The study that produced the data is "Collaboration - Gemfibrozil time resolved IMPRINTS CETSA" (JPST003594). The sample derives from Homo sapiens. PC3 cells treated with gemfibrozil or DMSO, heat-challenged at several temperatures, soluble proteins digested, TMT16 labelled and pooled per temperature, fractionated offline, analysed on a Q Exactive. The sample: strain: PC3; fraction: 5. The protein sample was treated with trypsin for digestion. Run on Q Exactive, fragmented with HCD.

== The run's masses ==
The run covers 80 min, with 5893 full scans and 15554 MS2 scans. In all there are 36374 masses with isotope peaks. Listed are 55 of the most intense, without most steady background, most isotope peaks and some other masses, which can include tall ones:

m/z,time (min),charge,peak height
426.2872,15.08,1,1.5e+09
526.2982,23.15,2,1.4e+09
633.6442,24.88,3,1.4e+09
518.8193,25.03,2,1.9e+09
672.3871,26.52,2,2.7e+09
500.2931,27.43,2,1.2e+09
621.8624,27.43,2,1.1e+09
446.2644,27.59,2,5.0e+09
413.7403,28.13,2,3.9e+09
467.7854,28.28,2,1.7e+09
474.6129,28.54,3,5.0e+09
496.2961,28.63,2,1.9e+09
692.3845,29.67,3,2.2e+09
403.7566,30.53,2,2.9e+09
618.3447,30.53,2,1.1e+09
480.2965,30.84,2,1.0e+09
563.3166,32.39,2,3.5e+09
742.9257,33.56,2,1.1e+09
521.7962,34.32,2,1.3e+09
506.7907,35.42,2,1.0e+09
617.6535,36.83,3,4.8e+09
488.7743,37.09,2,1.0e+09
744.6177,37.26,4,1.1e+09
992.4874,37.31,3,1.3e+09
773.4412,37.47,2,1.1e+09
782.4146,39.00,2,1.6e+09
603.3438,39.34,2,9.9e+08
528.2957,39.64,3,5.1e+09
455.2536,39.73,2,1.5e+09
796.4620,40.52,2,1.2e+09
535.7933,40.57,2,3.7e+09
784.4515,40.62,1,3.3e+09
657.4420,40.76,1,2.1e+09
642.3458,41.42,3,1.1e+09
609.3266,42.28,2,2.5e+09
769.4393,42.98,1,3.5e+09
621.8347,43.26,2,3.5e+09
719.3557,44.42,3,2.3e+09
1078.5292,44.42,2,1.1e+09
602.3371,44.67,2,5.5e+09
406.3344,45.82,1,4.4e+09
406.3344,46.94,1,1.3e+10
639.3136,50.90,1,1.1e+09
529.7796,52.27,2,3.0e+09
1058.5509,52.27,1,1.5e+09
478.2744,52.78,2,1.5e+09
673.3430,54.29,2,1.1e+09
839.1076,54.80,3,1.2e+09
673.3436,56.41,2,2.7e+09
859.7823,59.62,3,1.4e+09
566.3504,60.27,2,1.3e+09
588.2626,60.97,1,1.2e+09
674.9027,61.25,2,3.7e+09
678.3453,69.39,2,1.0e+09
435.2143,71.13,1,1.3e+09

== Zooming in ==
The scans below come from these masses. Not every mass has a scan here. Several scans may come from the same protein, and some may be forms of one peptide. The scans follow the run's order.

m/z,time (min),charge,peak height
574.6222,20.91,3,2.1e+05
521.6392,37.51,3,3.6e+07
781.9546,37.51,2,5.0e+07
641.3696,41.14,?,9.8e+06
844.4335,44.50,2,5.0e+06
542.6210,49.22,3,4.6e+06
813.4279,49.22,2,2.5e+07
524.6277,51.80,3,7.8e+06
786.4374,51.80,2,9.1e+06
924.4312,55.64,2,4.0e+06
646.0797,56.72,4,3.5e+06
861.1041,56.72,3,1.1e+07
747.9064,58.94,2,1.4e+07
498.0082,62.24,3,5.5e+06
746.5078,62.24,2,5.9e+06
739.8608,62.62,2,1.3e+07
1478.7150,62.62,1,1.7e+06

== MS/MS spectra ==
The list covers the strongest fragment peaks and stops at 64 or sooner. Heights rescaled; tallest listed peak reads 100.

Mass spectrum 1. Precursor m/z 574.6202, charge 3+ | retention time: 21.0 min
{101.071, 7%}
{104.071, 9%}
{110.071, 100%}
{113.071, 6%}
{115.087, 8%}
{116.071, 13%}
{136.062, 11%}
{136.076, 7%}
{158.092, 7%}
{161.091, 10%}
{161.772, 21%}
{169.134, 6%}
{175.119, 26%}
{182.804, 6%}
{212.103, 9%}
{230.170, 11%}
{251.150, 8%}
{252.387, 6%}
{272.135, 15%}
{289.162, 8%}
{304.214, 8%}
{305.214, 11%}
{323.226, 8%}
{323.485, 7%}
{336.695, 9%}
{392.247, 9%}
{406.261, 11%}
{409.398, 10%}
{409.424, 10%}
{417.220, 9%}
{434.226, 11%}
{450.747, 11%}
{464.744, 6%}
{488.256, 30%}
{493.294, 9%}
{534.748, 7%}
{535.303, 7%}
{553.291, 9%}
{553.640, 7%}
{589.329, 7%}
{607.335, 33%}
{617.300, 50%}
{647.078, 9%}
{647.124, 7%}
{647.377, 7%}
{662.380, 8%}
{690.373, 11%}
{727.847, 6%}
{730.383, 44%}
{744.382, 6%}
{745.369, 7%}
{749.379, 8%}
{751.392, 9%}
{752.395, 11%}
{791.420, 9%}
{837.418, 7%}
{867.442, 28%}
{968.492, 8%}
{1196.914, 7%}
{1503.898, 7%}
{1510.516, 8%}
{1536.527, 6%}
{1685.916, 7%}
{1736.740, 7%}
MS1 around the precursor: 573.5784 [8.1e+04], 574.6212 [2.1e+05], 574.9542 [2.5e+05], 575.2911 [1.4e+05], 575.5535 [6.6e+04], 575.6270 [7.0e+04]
Peak labels: 101.071 imm Q, 110.071 imm H, 158.092 y1-NH3, 175.119 y1, 251.150 HL internal, 272.135 y2-NH3, 289.162 y2, 305.214 intact tag, 406.261 b1, 417.220 y3, 434.226 y7^2+, 488.256 y4, 493.294 b2, 553.291 parent-CH4SO^3+, 589.329 b3-H2O, 607.335 b3, 617.300 y5, 690.373 b4-CH4SO, 730.383 y6, 791.420 b5-CH4SO, 867.442 y7, 968.492 y8
Leading candidate: (tmtpro)-TSNM(ox)THLEAQNR
Estimated confidence: 0.90
Protein: PDZ and LIM domain protein 1 (PDLIM1, O00151)

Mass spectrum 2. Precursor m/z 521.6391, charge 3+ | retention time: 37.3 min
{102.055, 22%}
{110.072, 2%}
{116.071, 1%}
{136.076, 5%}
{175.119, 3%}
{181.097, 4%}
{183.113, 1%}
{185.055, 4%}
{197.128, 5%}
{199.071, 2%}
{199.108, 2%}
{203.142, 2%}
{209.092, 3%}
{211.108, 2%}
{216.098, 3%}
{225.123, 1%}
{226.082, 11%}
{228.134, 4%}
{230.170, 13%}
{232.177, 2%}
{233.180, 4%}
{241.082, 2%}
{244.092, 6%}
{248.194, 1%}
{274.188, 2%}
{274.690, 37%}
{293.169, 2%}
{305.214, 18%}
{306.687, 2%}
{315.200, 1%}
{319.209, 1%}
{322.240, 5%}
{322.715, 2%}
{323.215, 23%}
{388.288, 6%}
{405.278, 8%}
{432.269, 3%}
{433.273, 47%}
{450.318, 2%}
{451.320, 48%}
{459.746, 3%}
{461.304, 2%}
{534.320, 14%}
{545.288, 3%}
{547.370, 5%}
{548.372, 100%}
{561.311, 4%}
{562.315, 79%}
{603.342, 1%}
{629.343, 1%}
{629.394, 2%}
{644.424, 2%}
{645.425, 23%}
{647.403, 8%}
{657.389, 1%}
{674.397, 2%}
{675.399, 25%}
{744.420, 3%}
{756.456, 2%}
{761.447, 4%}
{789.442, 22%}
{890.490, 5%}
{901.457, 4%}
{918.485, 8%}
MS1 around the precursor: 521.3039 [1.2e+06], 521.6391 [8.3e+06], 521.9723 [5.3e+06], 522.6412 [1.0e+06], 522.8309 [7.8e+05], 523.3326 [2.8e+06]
Peak labels: 102.055 imm E, 216.098 NE-CO internal, 226.082 NE-H2O internal, 228.134 LN internal, 244.092 NE internal, 274.690 y2^2+, 305.214 intact tag, 323.215 y3^2+, 405.278 a1, 433.273 b1, 451.320 y1, 534.320 a2, 545.288 b2-NH3, 548.372 y2, 562.315 b2, 645.425 y3, 647.403 a3, 657.389 b3-H2O, 675.399 b3, 756.456 y4-H2O, 761.447 a4, 789.442 b4, 890.490 a5, 901.457 b5-NH3, 918.485 b5
Leading candidate: (tmtpro)-QELNEPPK(tmtpro)
Estimated confidence: 0.99
Protein: PDZ and LIM domain protein 1 (PDLIM1, O00151)

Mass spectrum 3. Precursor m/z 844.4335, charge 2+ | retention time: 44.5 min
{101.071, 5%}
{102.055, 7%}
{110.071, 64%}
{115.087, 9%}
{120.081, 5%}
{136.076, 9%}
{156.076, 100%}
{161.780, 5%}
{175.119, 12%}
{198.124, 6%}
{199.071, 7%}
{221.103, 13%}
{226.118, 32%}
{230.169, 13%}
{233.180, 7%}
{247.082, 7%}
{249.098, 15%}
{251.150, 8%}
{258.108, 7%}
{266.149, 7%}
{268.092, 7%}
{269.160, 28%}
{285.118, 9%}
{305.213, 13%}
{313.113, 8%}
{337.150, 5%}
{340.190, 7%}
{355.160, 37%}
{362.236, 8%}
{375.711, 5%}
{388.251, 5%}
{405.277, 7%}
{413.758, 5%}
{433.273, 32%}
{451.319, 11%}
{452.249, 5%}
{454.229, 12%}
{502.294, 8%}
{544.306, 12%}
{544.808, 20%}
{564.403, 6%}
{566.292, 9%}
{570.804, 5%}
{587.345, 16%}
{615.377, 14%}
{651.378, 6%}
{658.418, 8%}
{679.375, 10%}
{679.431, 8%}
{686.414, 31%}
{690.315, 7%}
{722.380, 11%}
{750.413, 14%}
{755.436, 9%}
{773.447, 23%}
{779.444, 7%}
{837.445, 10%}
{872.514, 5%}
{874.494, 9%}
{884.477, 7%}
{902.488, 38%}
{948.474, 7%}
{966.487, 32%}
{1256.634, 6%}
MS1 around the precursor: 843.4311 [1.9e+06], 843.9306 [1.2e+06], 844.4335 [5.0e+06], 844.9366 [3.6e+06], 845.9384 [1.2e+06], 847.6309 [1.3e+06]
Peak labels: 101.071 imm Q, 102.055 imm E, 110.071 imm H, 156.076 y1, 251.150 y2-H2O, 269.160 y2, 305.213 intact tag, 337.150 EPQ-H2O internal, 355.160 EPQ internal, 452.249 b1, 454.229 PQEV internal, 502.294 b2-CH4SO, 566.292 b2, 615.377 b3-CH4SO, 651.378 a3, 679.375 b3, 686.414 b4-CH4SO, 722.380 y6, 750.413 b4, 773.447 b5-CH4SO, 837.445 b5, 902.488 b6-CH4SO, 948.474 b6-H2O, 966.487 b6, 1256.634 b9-CH4SO
Leading candidate: (tmtpro)-M(ox)NLASEPQEVLH
Estimated confidence: 0.99
Protein: PDZ and LIM domain protein 1 (PDLIM1, O00151)

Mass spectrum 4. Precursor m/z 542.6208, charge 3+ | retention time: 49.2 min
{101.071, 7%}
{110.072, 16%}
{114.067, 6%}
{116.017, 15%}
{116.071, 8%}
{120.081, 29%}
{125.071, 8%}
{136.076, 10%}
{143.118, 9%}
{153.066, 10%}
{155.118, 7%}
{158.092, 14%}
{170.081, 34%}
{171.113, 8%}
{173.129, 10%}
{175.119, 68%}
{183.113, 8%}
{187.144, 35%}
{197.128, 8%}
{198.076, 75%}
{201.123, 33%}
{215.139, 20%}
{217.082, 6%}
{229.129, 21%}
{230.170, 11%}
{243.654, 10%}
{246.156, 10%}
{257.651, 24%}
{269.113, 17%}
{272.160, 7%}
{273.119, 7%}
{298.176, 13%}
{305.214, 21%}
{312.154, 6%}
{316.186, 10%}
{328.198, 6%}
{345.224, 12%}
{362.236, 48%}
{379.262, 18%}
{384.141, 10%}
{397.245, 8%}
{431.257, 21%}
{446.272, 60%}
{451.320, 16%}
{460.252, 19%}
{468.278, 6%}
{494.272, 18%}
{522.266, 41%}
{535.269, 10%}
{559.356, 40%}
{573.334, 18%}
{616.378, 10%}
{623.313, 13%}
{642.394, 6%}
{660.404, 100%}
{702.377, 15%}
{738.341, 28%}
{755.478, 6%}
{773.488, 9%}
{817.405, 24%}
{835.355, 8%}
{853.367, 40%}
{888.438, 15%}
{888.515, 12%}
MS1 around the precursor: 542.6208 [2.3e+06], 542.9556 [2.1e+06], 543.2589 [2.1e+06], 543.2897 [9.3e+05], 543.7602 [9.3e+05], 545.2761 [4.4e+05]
Peak labels: 143.118 VA-CO internal, 158.092 y1-NH3, 171.113 VA internal, 173.129 TV-CO internal, 175.119 y1, 183.113 TV-H2O internal, 187.144 LT-CO internal, 197.128 LT-H2O internal, 201.123 TV internal, 215.139 LT internal, 217.082 TD internal, 229.129 y2-NH3, 246.156 y2, 272.160 TVA internal, 298.176 TLT-H2O internal, 305.214 intact tag, 316.186 TLT internal, 328.198 y3-NH3, 345.224 y3, 362.236 b1, 446.272 y4, 494.272 a2, 522.266 b2, 559.356 y5, 623.313 b3, 642.394 y6-H2O, 660.404 y6, 738.341 b4, 755.478 y7-H2O, 773.488 y7, 835.355 b5-H2O, 853.367 b5, 888.515 y8
Leading candidate: (tmtpro)-GC(cam)TDN(deam)LTLTVAR
Estimated confidence: 0.99
Protein: PDZ and LIM domain protein 1 (PDLIM1, O00151)

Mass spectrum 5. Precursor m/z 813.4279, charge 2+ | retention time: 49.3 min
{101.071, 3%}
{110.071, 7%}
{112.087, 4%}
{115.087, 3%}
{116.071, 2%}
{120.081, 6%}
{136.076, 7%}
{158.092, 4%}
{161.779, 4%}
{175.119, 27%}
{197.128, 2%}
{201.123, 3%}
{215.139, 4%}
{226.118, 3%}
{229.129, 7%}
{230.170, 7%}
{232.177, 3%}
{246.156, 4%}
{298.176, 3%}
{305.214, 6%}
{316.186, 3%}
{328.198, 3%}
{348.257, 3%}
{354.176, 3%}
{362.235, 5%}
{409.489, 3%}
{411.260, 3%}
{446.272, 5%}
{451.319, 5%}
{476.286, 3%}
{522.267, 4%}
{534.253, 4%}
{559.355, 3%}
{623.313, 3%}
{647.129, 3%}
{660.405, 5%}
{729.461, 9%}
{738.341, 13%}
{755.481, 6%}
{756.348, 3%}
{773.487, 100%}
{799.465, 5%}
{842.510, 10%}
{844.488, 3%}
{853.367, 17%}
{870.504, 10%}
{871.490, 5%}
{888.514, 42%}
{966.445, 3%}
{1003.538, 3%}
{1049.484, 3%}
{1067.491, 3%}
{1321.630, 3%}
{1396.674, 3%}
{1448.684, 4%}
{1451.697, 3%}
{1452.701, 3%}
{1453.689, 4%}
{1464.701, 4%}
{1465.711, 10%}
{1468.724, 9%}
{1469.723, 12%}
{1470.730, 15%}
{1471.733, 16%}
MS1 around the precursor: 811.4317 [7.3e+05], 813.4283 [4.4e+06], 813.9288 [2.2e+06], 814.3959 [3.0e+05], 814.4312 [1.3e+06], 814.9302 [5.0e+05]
Same neutral mass as scan 4, at another charge and at about the same time. Shared peaks include that scan's b5, y1, y2, y4, y5, y6, y7 and y8.
Peak labels: 112.087 imm R-NH3, 158.092 y1-NH3, 175.119 y1, 197.128 LT-H2O internal, 201.123 TV internal, 215.139 LT internal, 229.129 y2-NH3, 246.156 y2, 298.176 TLT-H2O internal, 305.214 intact tag, 316.186 TLT internal, 328.198 y3-NH3, 362.235 b1, 446.272 y4, 522.267 b2, 559.355 y5, 623.313 b3, 660.405 y6, 738.341 b4, 755.481 y7-H2O, 773.487 y7, 853.367 b5, 870.504 y8-H2O, 871.490 y8-NH3, 888.514 y8, 966.445 b6, 1003.538 y9, 1049.484 b7-H2O, 1067.491 b7
Leading candidate: (tmtpro)-GC(cam)TDN(deam)LTLTVAR
Estimated confidence: 0.99
Protein: PDZ and LIM domain protein 1 (PDLIM1, O00151)

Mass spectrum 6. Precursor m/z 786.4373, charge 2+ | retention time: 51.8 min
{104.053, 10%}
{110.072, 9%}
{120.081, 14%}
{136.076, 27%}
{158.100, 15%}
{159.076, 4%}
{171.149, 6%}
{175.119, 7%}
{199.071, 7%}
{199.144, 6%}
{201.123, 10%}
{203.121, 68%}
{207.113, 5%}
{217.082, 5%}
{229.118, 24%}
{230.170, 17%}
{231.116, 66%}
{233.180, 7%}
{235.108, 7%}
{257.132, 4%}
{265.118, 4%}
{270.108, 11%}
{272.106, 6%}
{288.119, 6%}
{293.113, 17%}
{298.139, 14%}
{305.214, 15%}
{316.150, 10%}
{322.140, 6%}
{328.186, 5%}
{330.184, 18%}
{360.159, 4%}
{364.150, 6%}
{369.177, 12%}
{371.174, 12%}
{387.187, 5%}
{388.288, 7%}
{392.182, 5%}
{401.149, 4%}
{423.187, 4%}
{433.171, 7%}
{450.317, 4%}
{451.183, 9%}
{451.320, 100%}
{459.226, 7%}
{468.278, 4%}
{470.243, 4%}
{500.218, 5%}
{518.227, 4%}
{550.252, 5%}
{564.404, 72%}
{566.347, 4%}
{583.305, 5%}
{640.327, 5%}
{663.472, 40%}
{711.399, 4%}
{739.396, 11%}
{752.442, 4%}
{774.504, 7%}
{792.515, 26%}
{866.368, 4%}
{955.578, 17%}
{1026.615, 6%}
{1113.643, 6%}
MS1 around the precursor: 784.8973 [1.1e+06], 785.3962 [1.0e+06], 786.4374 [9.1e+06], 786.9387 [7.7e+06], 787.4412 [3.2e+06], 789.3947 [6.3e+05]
Peak labels: 104.053 imm M, 136.076 imm Y, 159.076 SA internal, 171.149 VV-CO internal, 199.071 ES-H2O internal, 199.144 VV internal, 201.123 VE-CO internal, 203.121 a2, 207.113 AY-CO internal, 217.082 ES internal, 229.118 VE internal, 231.116 b2, 235.108 AY internal, 265.118 YE-CO internal, 270.108 ESA-H2O internal, 288.119 ESA internal, 293.113 YE internal, 298.139 VES-H2O internal, 305.214 intact tag, 316.150 VES internal, 322.140 SAY internal, 328.186 VVE internal, 330.184 b3, 364.150 AYE internal, 387.187 VESA internal, 392.182 YEV internal, 451.183 ESAY internal, 451.320 y1, 459.226 b4, 564.404 y2, 663.472 y3, 774.504 y4-H2O, 792.515 y4, 955.578 y5, 1026.615 y6, 1113.643 y7
Leading candidate: MVVESAYEVIK(tmtpro)
Estimated confidence: 0.99
Protein: L-lactate dehydrogenase B chain (LDHB, P07195)

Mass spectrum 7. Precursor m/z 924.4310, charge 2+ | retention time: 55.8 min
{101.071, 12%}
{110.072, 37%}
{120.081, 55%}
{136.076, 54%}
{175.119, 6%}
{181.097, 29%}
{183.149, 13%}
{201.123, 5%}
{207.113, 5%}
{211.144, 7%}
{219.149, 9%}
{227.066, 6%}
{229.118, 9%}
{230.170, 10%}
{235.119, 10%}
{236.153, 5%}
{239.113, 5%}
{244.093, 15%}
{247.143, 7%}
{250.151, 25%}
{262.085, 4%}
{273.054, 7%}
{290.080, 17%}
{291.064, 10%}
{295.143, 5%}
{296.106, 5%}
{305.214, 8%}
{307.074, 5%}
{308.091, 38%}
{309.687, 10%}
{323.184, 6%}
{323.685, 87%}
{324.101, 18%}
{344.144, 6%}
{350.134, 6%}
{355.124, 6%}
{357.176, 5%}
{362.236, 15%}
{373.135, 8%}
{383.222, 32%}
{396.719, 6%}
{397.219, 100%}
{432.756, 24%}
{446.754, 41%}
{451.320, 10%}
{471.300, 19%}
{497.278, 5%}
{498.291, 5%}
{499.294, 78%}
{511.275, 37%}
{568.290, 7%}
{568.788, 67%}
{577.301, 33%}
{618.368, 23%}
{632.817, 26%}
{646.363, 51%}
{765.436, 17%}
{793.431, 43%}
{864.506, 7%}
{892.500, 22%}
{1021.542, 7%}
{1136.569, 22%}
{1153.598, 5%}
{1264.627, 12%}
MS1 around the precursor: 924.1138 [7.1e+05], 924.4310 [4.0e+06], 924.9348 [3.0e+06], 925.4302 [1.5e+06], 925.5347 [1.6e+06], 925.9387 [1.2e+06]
Peak labels: 101.071 imm Q, 110.072 imm H, 120.081 imm F, 136.076 imm Y, 201.123 VE-CO internal, 219.149 FV-CO internal, 229.118 VE internal, 244.093 DQ internal, 247.143 FV internal, 290.080 y2-H2O, 295.143 FF internal, 296.106 YC(cam)-CO internal, 305.214 intact tag, 308.091 y2, 324.101 YC(cam) internal, 344.144 VED internal, 355.124 EDQ-H2O internal, 357.176 DQI internal, 362.236 b1, 373.135 EDQ internal, 471.300 a2, 499.294 b2, 511.275 b6^2+, 568.788 b7^2+, 618.368 a3, 632.817 b8^2+, 646.363 b3, 765.436 a4, 793.431 b4, 864.506 a5, 892.500 b5, 1021.542 b6, 1136.569 b7, 1264.627 b8
Leading candidate: (tmtpro)-GHFFVEDQIYC(cam)E
Estimated confidence: 0.99
Protein: PDZ and LIM domain protein 1 (PDLIM1, O00151)

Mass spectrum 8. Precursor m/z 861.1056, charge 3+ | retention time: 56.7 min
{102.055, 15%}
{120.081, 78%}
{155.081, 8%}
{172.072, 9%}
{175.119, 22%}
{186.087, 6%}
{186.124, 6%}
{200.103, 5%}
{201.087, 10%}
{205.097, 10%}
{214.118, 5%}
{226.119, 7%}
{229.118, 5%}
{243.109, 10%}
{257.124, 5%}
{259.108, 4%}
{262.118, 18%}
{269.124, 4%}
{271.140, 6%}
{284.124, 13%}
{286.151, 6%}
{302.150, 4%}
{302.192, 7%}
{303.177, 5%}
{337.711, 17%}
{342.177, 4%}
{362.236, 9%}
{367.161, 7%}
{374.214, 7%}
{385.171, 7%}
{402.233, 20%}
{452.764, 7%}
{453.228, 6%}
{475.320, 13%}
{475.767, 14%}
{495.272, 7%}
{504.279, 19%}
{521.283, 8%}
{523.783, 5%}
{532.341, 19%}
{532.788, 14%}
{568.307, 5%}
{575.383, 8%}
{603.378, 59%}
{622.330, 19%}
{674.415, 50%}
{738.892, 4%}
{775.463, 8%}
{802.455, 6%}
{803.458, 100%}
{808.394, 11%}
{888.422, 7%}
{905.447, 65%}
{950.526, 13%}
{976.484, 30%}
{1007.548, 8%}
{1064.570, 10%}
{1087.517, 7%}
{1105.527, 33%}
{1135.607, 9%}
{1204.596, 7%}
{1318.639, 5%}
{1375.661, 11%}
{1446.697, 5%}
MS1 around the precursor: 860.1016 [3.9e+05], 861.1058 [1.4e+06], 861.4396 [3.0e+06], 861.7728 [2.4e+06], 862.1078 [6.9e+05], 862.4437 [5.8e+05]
Peak labels: 102.055 imm E, 120.081 imm F, 155.081 PG internal, 172.072 GN internal, 175.119 y1, 186.087 GGA internal, 186.124 NV-CO internal, 200.103 AQ internal, 201.087 AE internal, 205.097 FG internal, 214.118 NV internal, 226.119 APG internal, 229.118 VE internal, 243.109 AGN internal, 257.124 GGAA internal, 262.118 FGG internal, 271.140 GNV internal, 284.124 PGE internal, 286.151 y2-NH3, 303.177 y2, 342.177 AGNV internal, 362.236 b1, 374.214 y3, 385.171 PGET internal, 453.228 y8^2+, 475.320 b2, 521.283 y4, 532.341 b3, 575.383 a4, 603.378 b4, 622.330 y5, 674.415 b5, 775.463 a6, 803.458 b6, 808.394 y7, 888.422 y8-NH3, 905.447 y8, 950.526 b7, 976.484 y9, 1007.548 b8, 1064.570 b9, 1087.517 y10-H2O, 1105.527 y10, 1135.607 b10, 1204.596 y11, 1318.639 y12, 1375.661 y13, 1446.697 y14
Leading candidate: (tmtpro)-GLGAAEFGGAAGNVEAPGETFAQR
Estimated confidence: 0.99
Protein: DNA-directed RNA polymerase II subunit GRINL1A, isoforms 4/5 (POLR2M, Q6EEV4)

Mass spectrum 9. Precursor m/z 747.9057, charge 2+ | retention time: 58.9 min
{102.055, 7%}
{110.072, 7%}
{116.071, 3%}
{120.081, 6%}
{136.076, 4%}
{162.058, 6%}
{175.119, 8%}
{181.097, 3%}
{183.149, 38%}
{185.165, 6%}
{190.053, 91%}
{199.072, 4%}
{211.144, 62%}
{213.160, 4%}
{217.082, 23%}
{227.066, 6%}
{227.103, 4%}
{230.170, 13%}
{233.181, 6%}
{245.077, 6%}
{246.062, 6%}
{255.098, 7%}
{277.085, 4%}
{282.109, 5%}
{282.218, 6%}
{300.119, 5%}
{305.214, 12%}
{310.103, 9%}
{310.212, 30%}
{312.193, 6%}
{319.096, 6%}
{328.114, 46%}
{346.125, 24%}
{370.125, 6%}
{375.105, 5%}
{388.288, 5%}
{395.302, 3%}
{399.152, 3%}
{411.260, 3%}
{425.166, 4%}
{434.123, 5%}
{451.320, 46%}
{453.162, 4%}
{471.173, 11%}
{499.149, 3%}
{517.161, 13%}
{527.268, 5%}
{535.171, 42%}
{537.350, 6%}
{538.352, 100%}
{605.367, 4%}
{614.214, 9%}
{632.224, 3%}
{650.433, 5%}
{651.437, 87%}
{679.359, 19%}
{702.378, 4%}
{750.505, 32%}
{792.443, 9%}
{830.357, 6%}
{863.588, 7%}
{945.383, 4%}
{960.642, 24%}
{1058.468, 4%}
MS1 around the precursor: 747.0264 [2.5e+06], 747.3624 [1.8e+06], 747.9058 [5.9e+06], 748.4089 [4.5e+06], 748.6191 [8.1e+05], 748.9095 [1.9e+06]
Peak labels: 102.055 imm E, 162.058 a1, 183.149 PL-CO internal, 185.165 LV-CO internal, 190.053 b1, 199.072 DT-H2O internal, 211.144 PL internal, 213.160 LV internal, 217.082 DT internal, 227.066 ED-H2O internal, 245.077 ED internal, 255.098 b2-CH4SO, 305.214 intact tag, 310.212 PLV internal, 312.193 TPL internal, 319.096 b2, 328.114 EDT-H2O internal, 346.125 EDT internal, 370.125 b3-CH4SO, 411.260 TPLV internal, 434.123 b3, 451.320 y1, 471.173 b4-CH4SO, 517.161 b4-H2O, 535.171 b4, 538.352 y2, 614.214 b5-H2O, 632.224 b5, 651.437 y3, 750.505 y4, 863.588 y5, 960.642 y6
Leading candidate: (ac)-M(ox)EDTPLVISK(tmtpro)
Estimated confidence: 0.99
Protein: Proteasome assembly chaperone 3 (PSMG3, Q9BT73)

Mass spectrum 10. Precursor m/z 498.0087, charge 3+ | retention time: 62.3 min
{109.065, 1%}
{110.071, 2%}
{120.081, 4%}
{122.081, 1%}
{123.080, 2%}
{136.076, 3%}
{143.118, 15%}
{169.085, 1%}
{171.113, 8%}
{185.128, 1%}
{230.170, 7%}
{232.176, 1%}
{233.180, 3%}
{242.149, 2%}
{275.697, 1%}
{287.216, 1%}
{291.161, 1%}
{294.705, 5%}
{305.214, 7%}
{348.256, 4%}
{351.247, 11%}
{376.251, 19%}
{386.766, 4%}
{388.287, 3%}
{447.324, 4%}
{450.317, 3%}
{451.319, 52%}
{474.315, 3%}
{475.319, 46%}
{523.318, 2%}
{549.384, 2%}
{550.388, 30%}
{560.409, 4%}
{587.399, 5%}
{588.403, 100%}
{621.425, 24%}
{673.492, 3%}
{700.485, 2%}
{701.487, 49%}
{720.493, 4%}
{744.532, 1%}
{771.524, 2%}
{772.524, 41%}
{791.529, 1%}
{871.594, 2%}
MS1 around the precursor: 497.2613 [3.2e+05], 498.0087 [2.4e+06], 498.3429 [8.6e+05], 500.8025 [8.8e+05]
Peak labels: 143.118 AV-CO internal, 171.113 AV internal, 185.128 LA internal, 242.149 AVA internal, 275.697 y2^2+, 305.214 intact tag, 348.256 a1, 376.251 b1, 447.324 a2, 451.319 y1, 475.319 b2, 550.388 y2, 560.409 a3, 588.403 b3, 621.425 y3, 673.492 a4, 701.487 b4, 720.493 y4, 744.532 a5, 772.524 b5, 791.529 y5, 871.594 b6
Leading candidate: (tmtpro)-AVLLAVAVK(tmtpro)
Estimated confidence: 0.99
Protein: Proteasome assembly chaperone 3 (PSMG3, Q9BT73)

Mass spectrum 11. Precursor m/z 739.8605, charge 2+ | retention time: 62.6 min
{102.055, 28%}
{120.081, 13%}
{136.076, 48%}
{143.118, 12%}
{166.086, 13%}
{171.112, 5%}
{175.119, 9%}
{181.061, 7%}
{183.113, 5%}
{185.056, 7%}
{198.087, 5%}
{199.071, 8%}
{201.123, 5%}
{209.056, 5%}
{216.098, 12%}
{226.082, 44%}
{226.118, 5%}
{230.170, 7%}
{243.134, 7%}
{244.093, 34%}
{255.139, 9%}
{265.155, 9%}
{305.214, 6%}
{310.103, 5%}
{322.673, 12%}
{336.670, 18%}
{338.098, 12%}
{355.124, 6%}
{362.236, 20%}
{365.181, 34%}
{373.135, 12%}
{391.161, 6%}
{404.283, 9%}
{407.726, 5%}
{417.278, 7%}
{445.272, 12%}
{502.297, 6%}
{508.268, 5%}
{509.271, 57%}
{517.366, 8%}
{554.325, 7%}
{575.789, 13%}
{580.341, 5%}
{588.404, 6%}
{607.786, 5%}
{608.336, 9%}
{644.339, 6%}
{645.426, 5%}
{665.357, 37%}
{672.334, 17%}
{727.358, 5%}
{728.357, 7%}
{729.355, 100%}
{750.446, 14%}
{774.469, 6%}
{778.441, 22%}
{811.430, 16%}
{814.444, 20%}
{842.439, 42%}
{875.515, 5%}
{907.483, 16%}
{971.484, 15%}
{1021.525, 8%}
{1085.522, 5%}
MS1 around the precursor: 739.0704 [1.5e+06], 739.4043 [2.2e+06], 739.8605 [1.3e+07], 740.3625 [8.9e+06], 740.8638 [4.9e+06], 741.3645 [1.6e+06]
Peak labels: 102.055 imm E, 120.081 imm F, 136.076 imm Y, 166.086 y1, 265.155 y2, 305.214 intact tag, 355.124 ENE-H2O internal, 362.236 b1, 373.135 ENE internal, 445.272 b2-CH4SO, 509.271 b2, 608.336 b3-CH4SO, 644.339 a3, 665.357 b4-CH4SO, 672.334 b3, 729.355 b4, 778.441 b5-CH4SO, 814.444 a5, 842.439 b5, 907.483 b6-CH4SO, 971.484 b6, 1021.525 b7-CH4SO, 1085.522 b7
Leading candidate: (tmtpro)-GM(ox)YGIENEVF
Estimated confidence: 0.99
Protein: L-lactate dehydrogenase B chain (LDHB, P07195)

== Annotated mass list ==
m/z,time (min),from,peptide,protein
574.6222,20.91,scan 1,(tmtpro)-TSNM(ox)THLEAQNR,PDLIM1
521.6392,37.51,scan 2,(tmtpro)-QELNEPPK(tmtpro),PDLIM1
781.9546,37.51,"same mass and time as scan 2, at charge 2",(tmtpro)-QELNEPPK(tmtpro),PDLIM1
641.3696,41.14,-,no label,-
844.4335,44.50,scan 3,(tmtpro)-M(ox)NLASEPQEVLH,PDLIM1
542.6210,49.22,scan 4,(tmtpro)-GC(cam)TDN(deam)LTLTVAR,PDLIM1
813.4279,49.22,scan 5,(tmtpro)-GC(cam)TDN(deam)LTLTVAR,PDLIM1
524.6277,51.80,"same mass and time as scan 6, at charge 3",MVVESAYEVIK(tmtpro),LDHB
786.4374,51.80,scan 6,MVVESAYEVIK(tmtpro),LDHB
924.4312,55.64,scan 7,(tmtpro)-GHFFVEDQIYC(cam)E,PDLIM1
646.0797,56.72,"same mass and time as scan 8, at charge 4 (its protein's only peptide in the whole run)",(tmtpro)-GLGAAEFGGAAGNVEAPGETFAQR,POLR2M (rests on one peptide)
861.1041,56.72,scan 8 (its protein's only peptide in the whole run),(tmtpro)-GLGAAEFGGAAGNVEAPGETFAQR,POLR2M (rests on one peptide)
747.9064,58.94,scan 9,(ac)-M(ox)EDTPLVISK(tmtpro),PSMG3
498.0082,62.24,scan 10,(tmtpro)-AVLLAVAVK(tmtpro),PSMG3
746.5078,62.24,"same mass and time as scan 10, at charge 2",(tmtpro)-AVLLAVAVK(tmtpro),PSMG3
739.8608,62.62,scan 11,(tmtpro)-GM(ox)YGIENEVF,LDHB
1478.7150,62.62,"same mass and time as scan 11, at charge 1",(tmtpro)-GM(ox)YGIENEVF,LDHB

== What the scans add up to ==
- Scans 1, 2, 3, 4, 5 and 7: 5 peptides of PDZ and LIM domain protein 1 (PDLIM1, O00151). These scans cover residues 58-69, 72-83, 104-115, 204-211 and 297-308 of its 329 residues.
- Scans 6 and 11: 2 peptides of L-lactate dehydrogenase B chain (LDHB, P07195). These scans cover residues 234-244 and 280-289 of its 334 residues.
- Scans 9 and 10: 2 peptides of Proteasome assembly chaperone 3 (PSMG3, Q9BT73). These scans cover residues 1-10 and 94-102 of its 122 residues.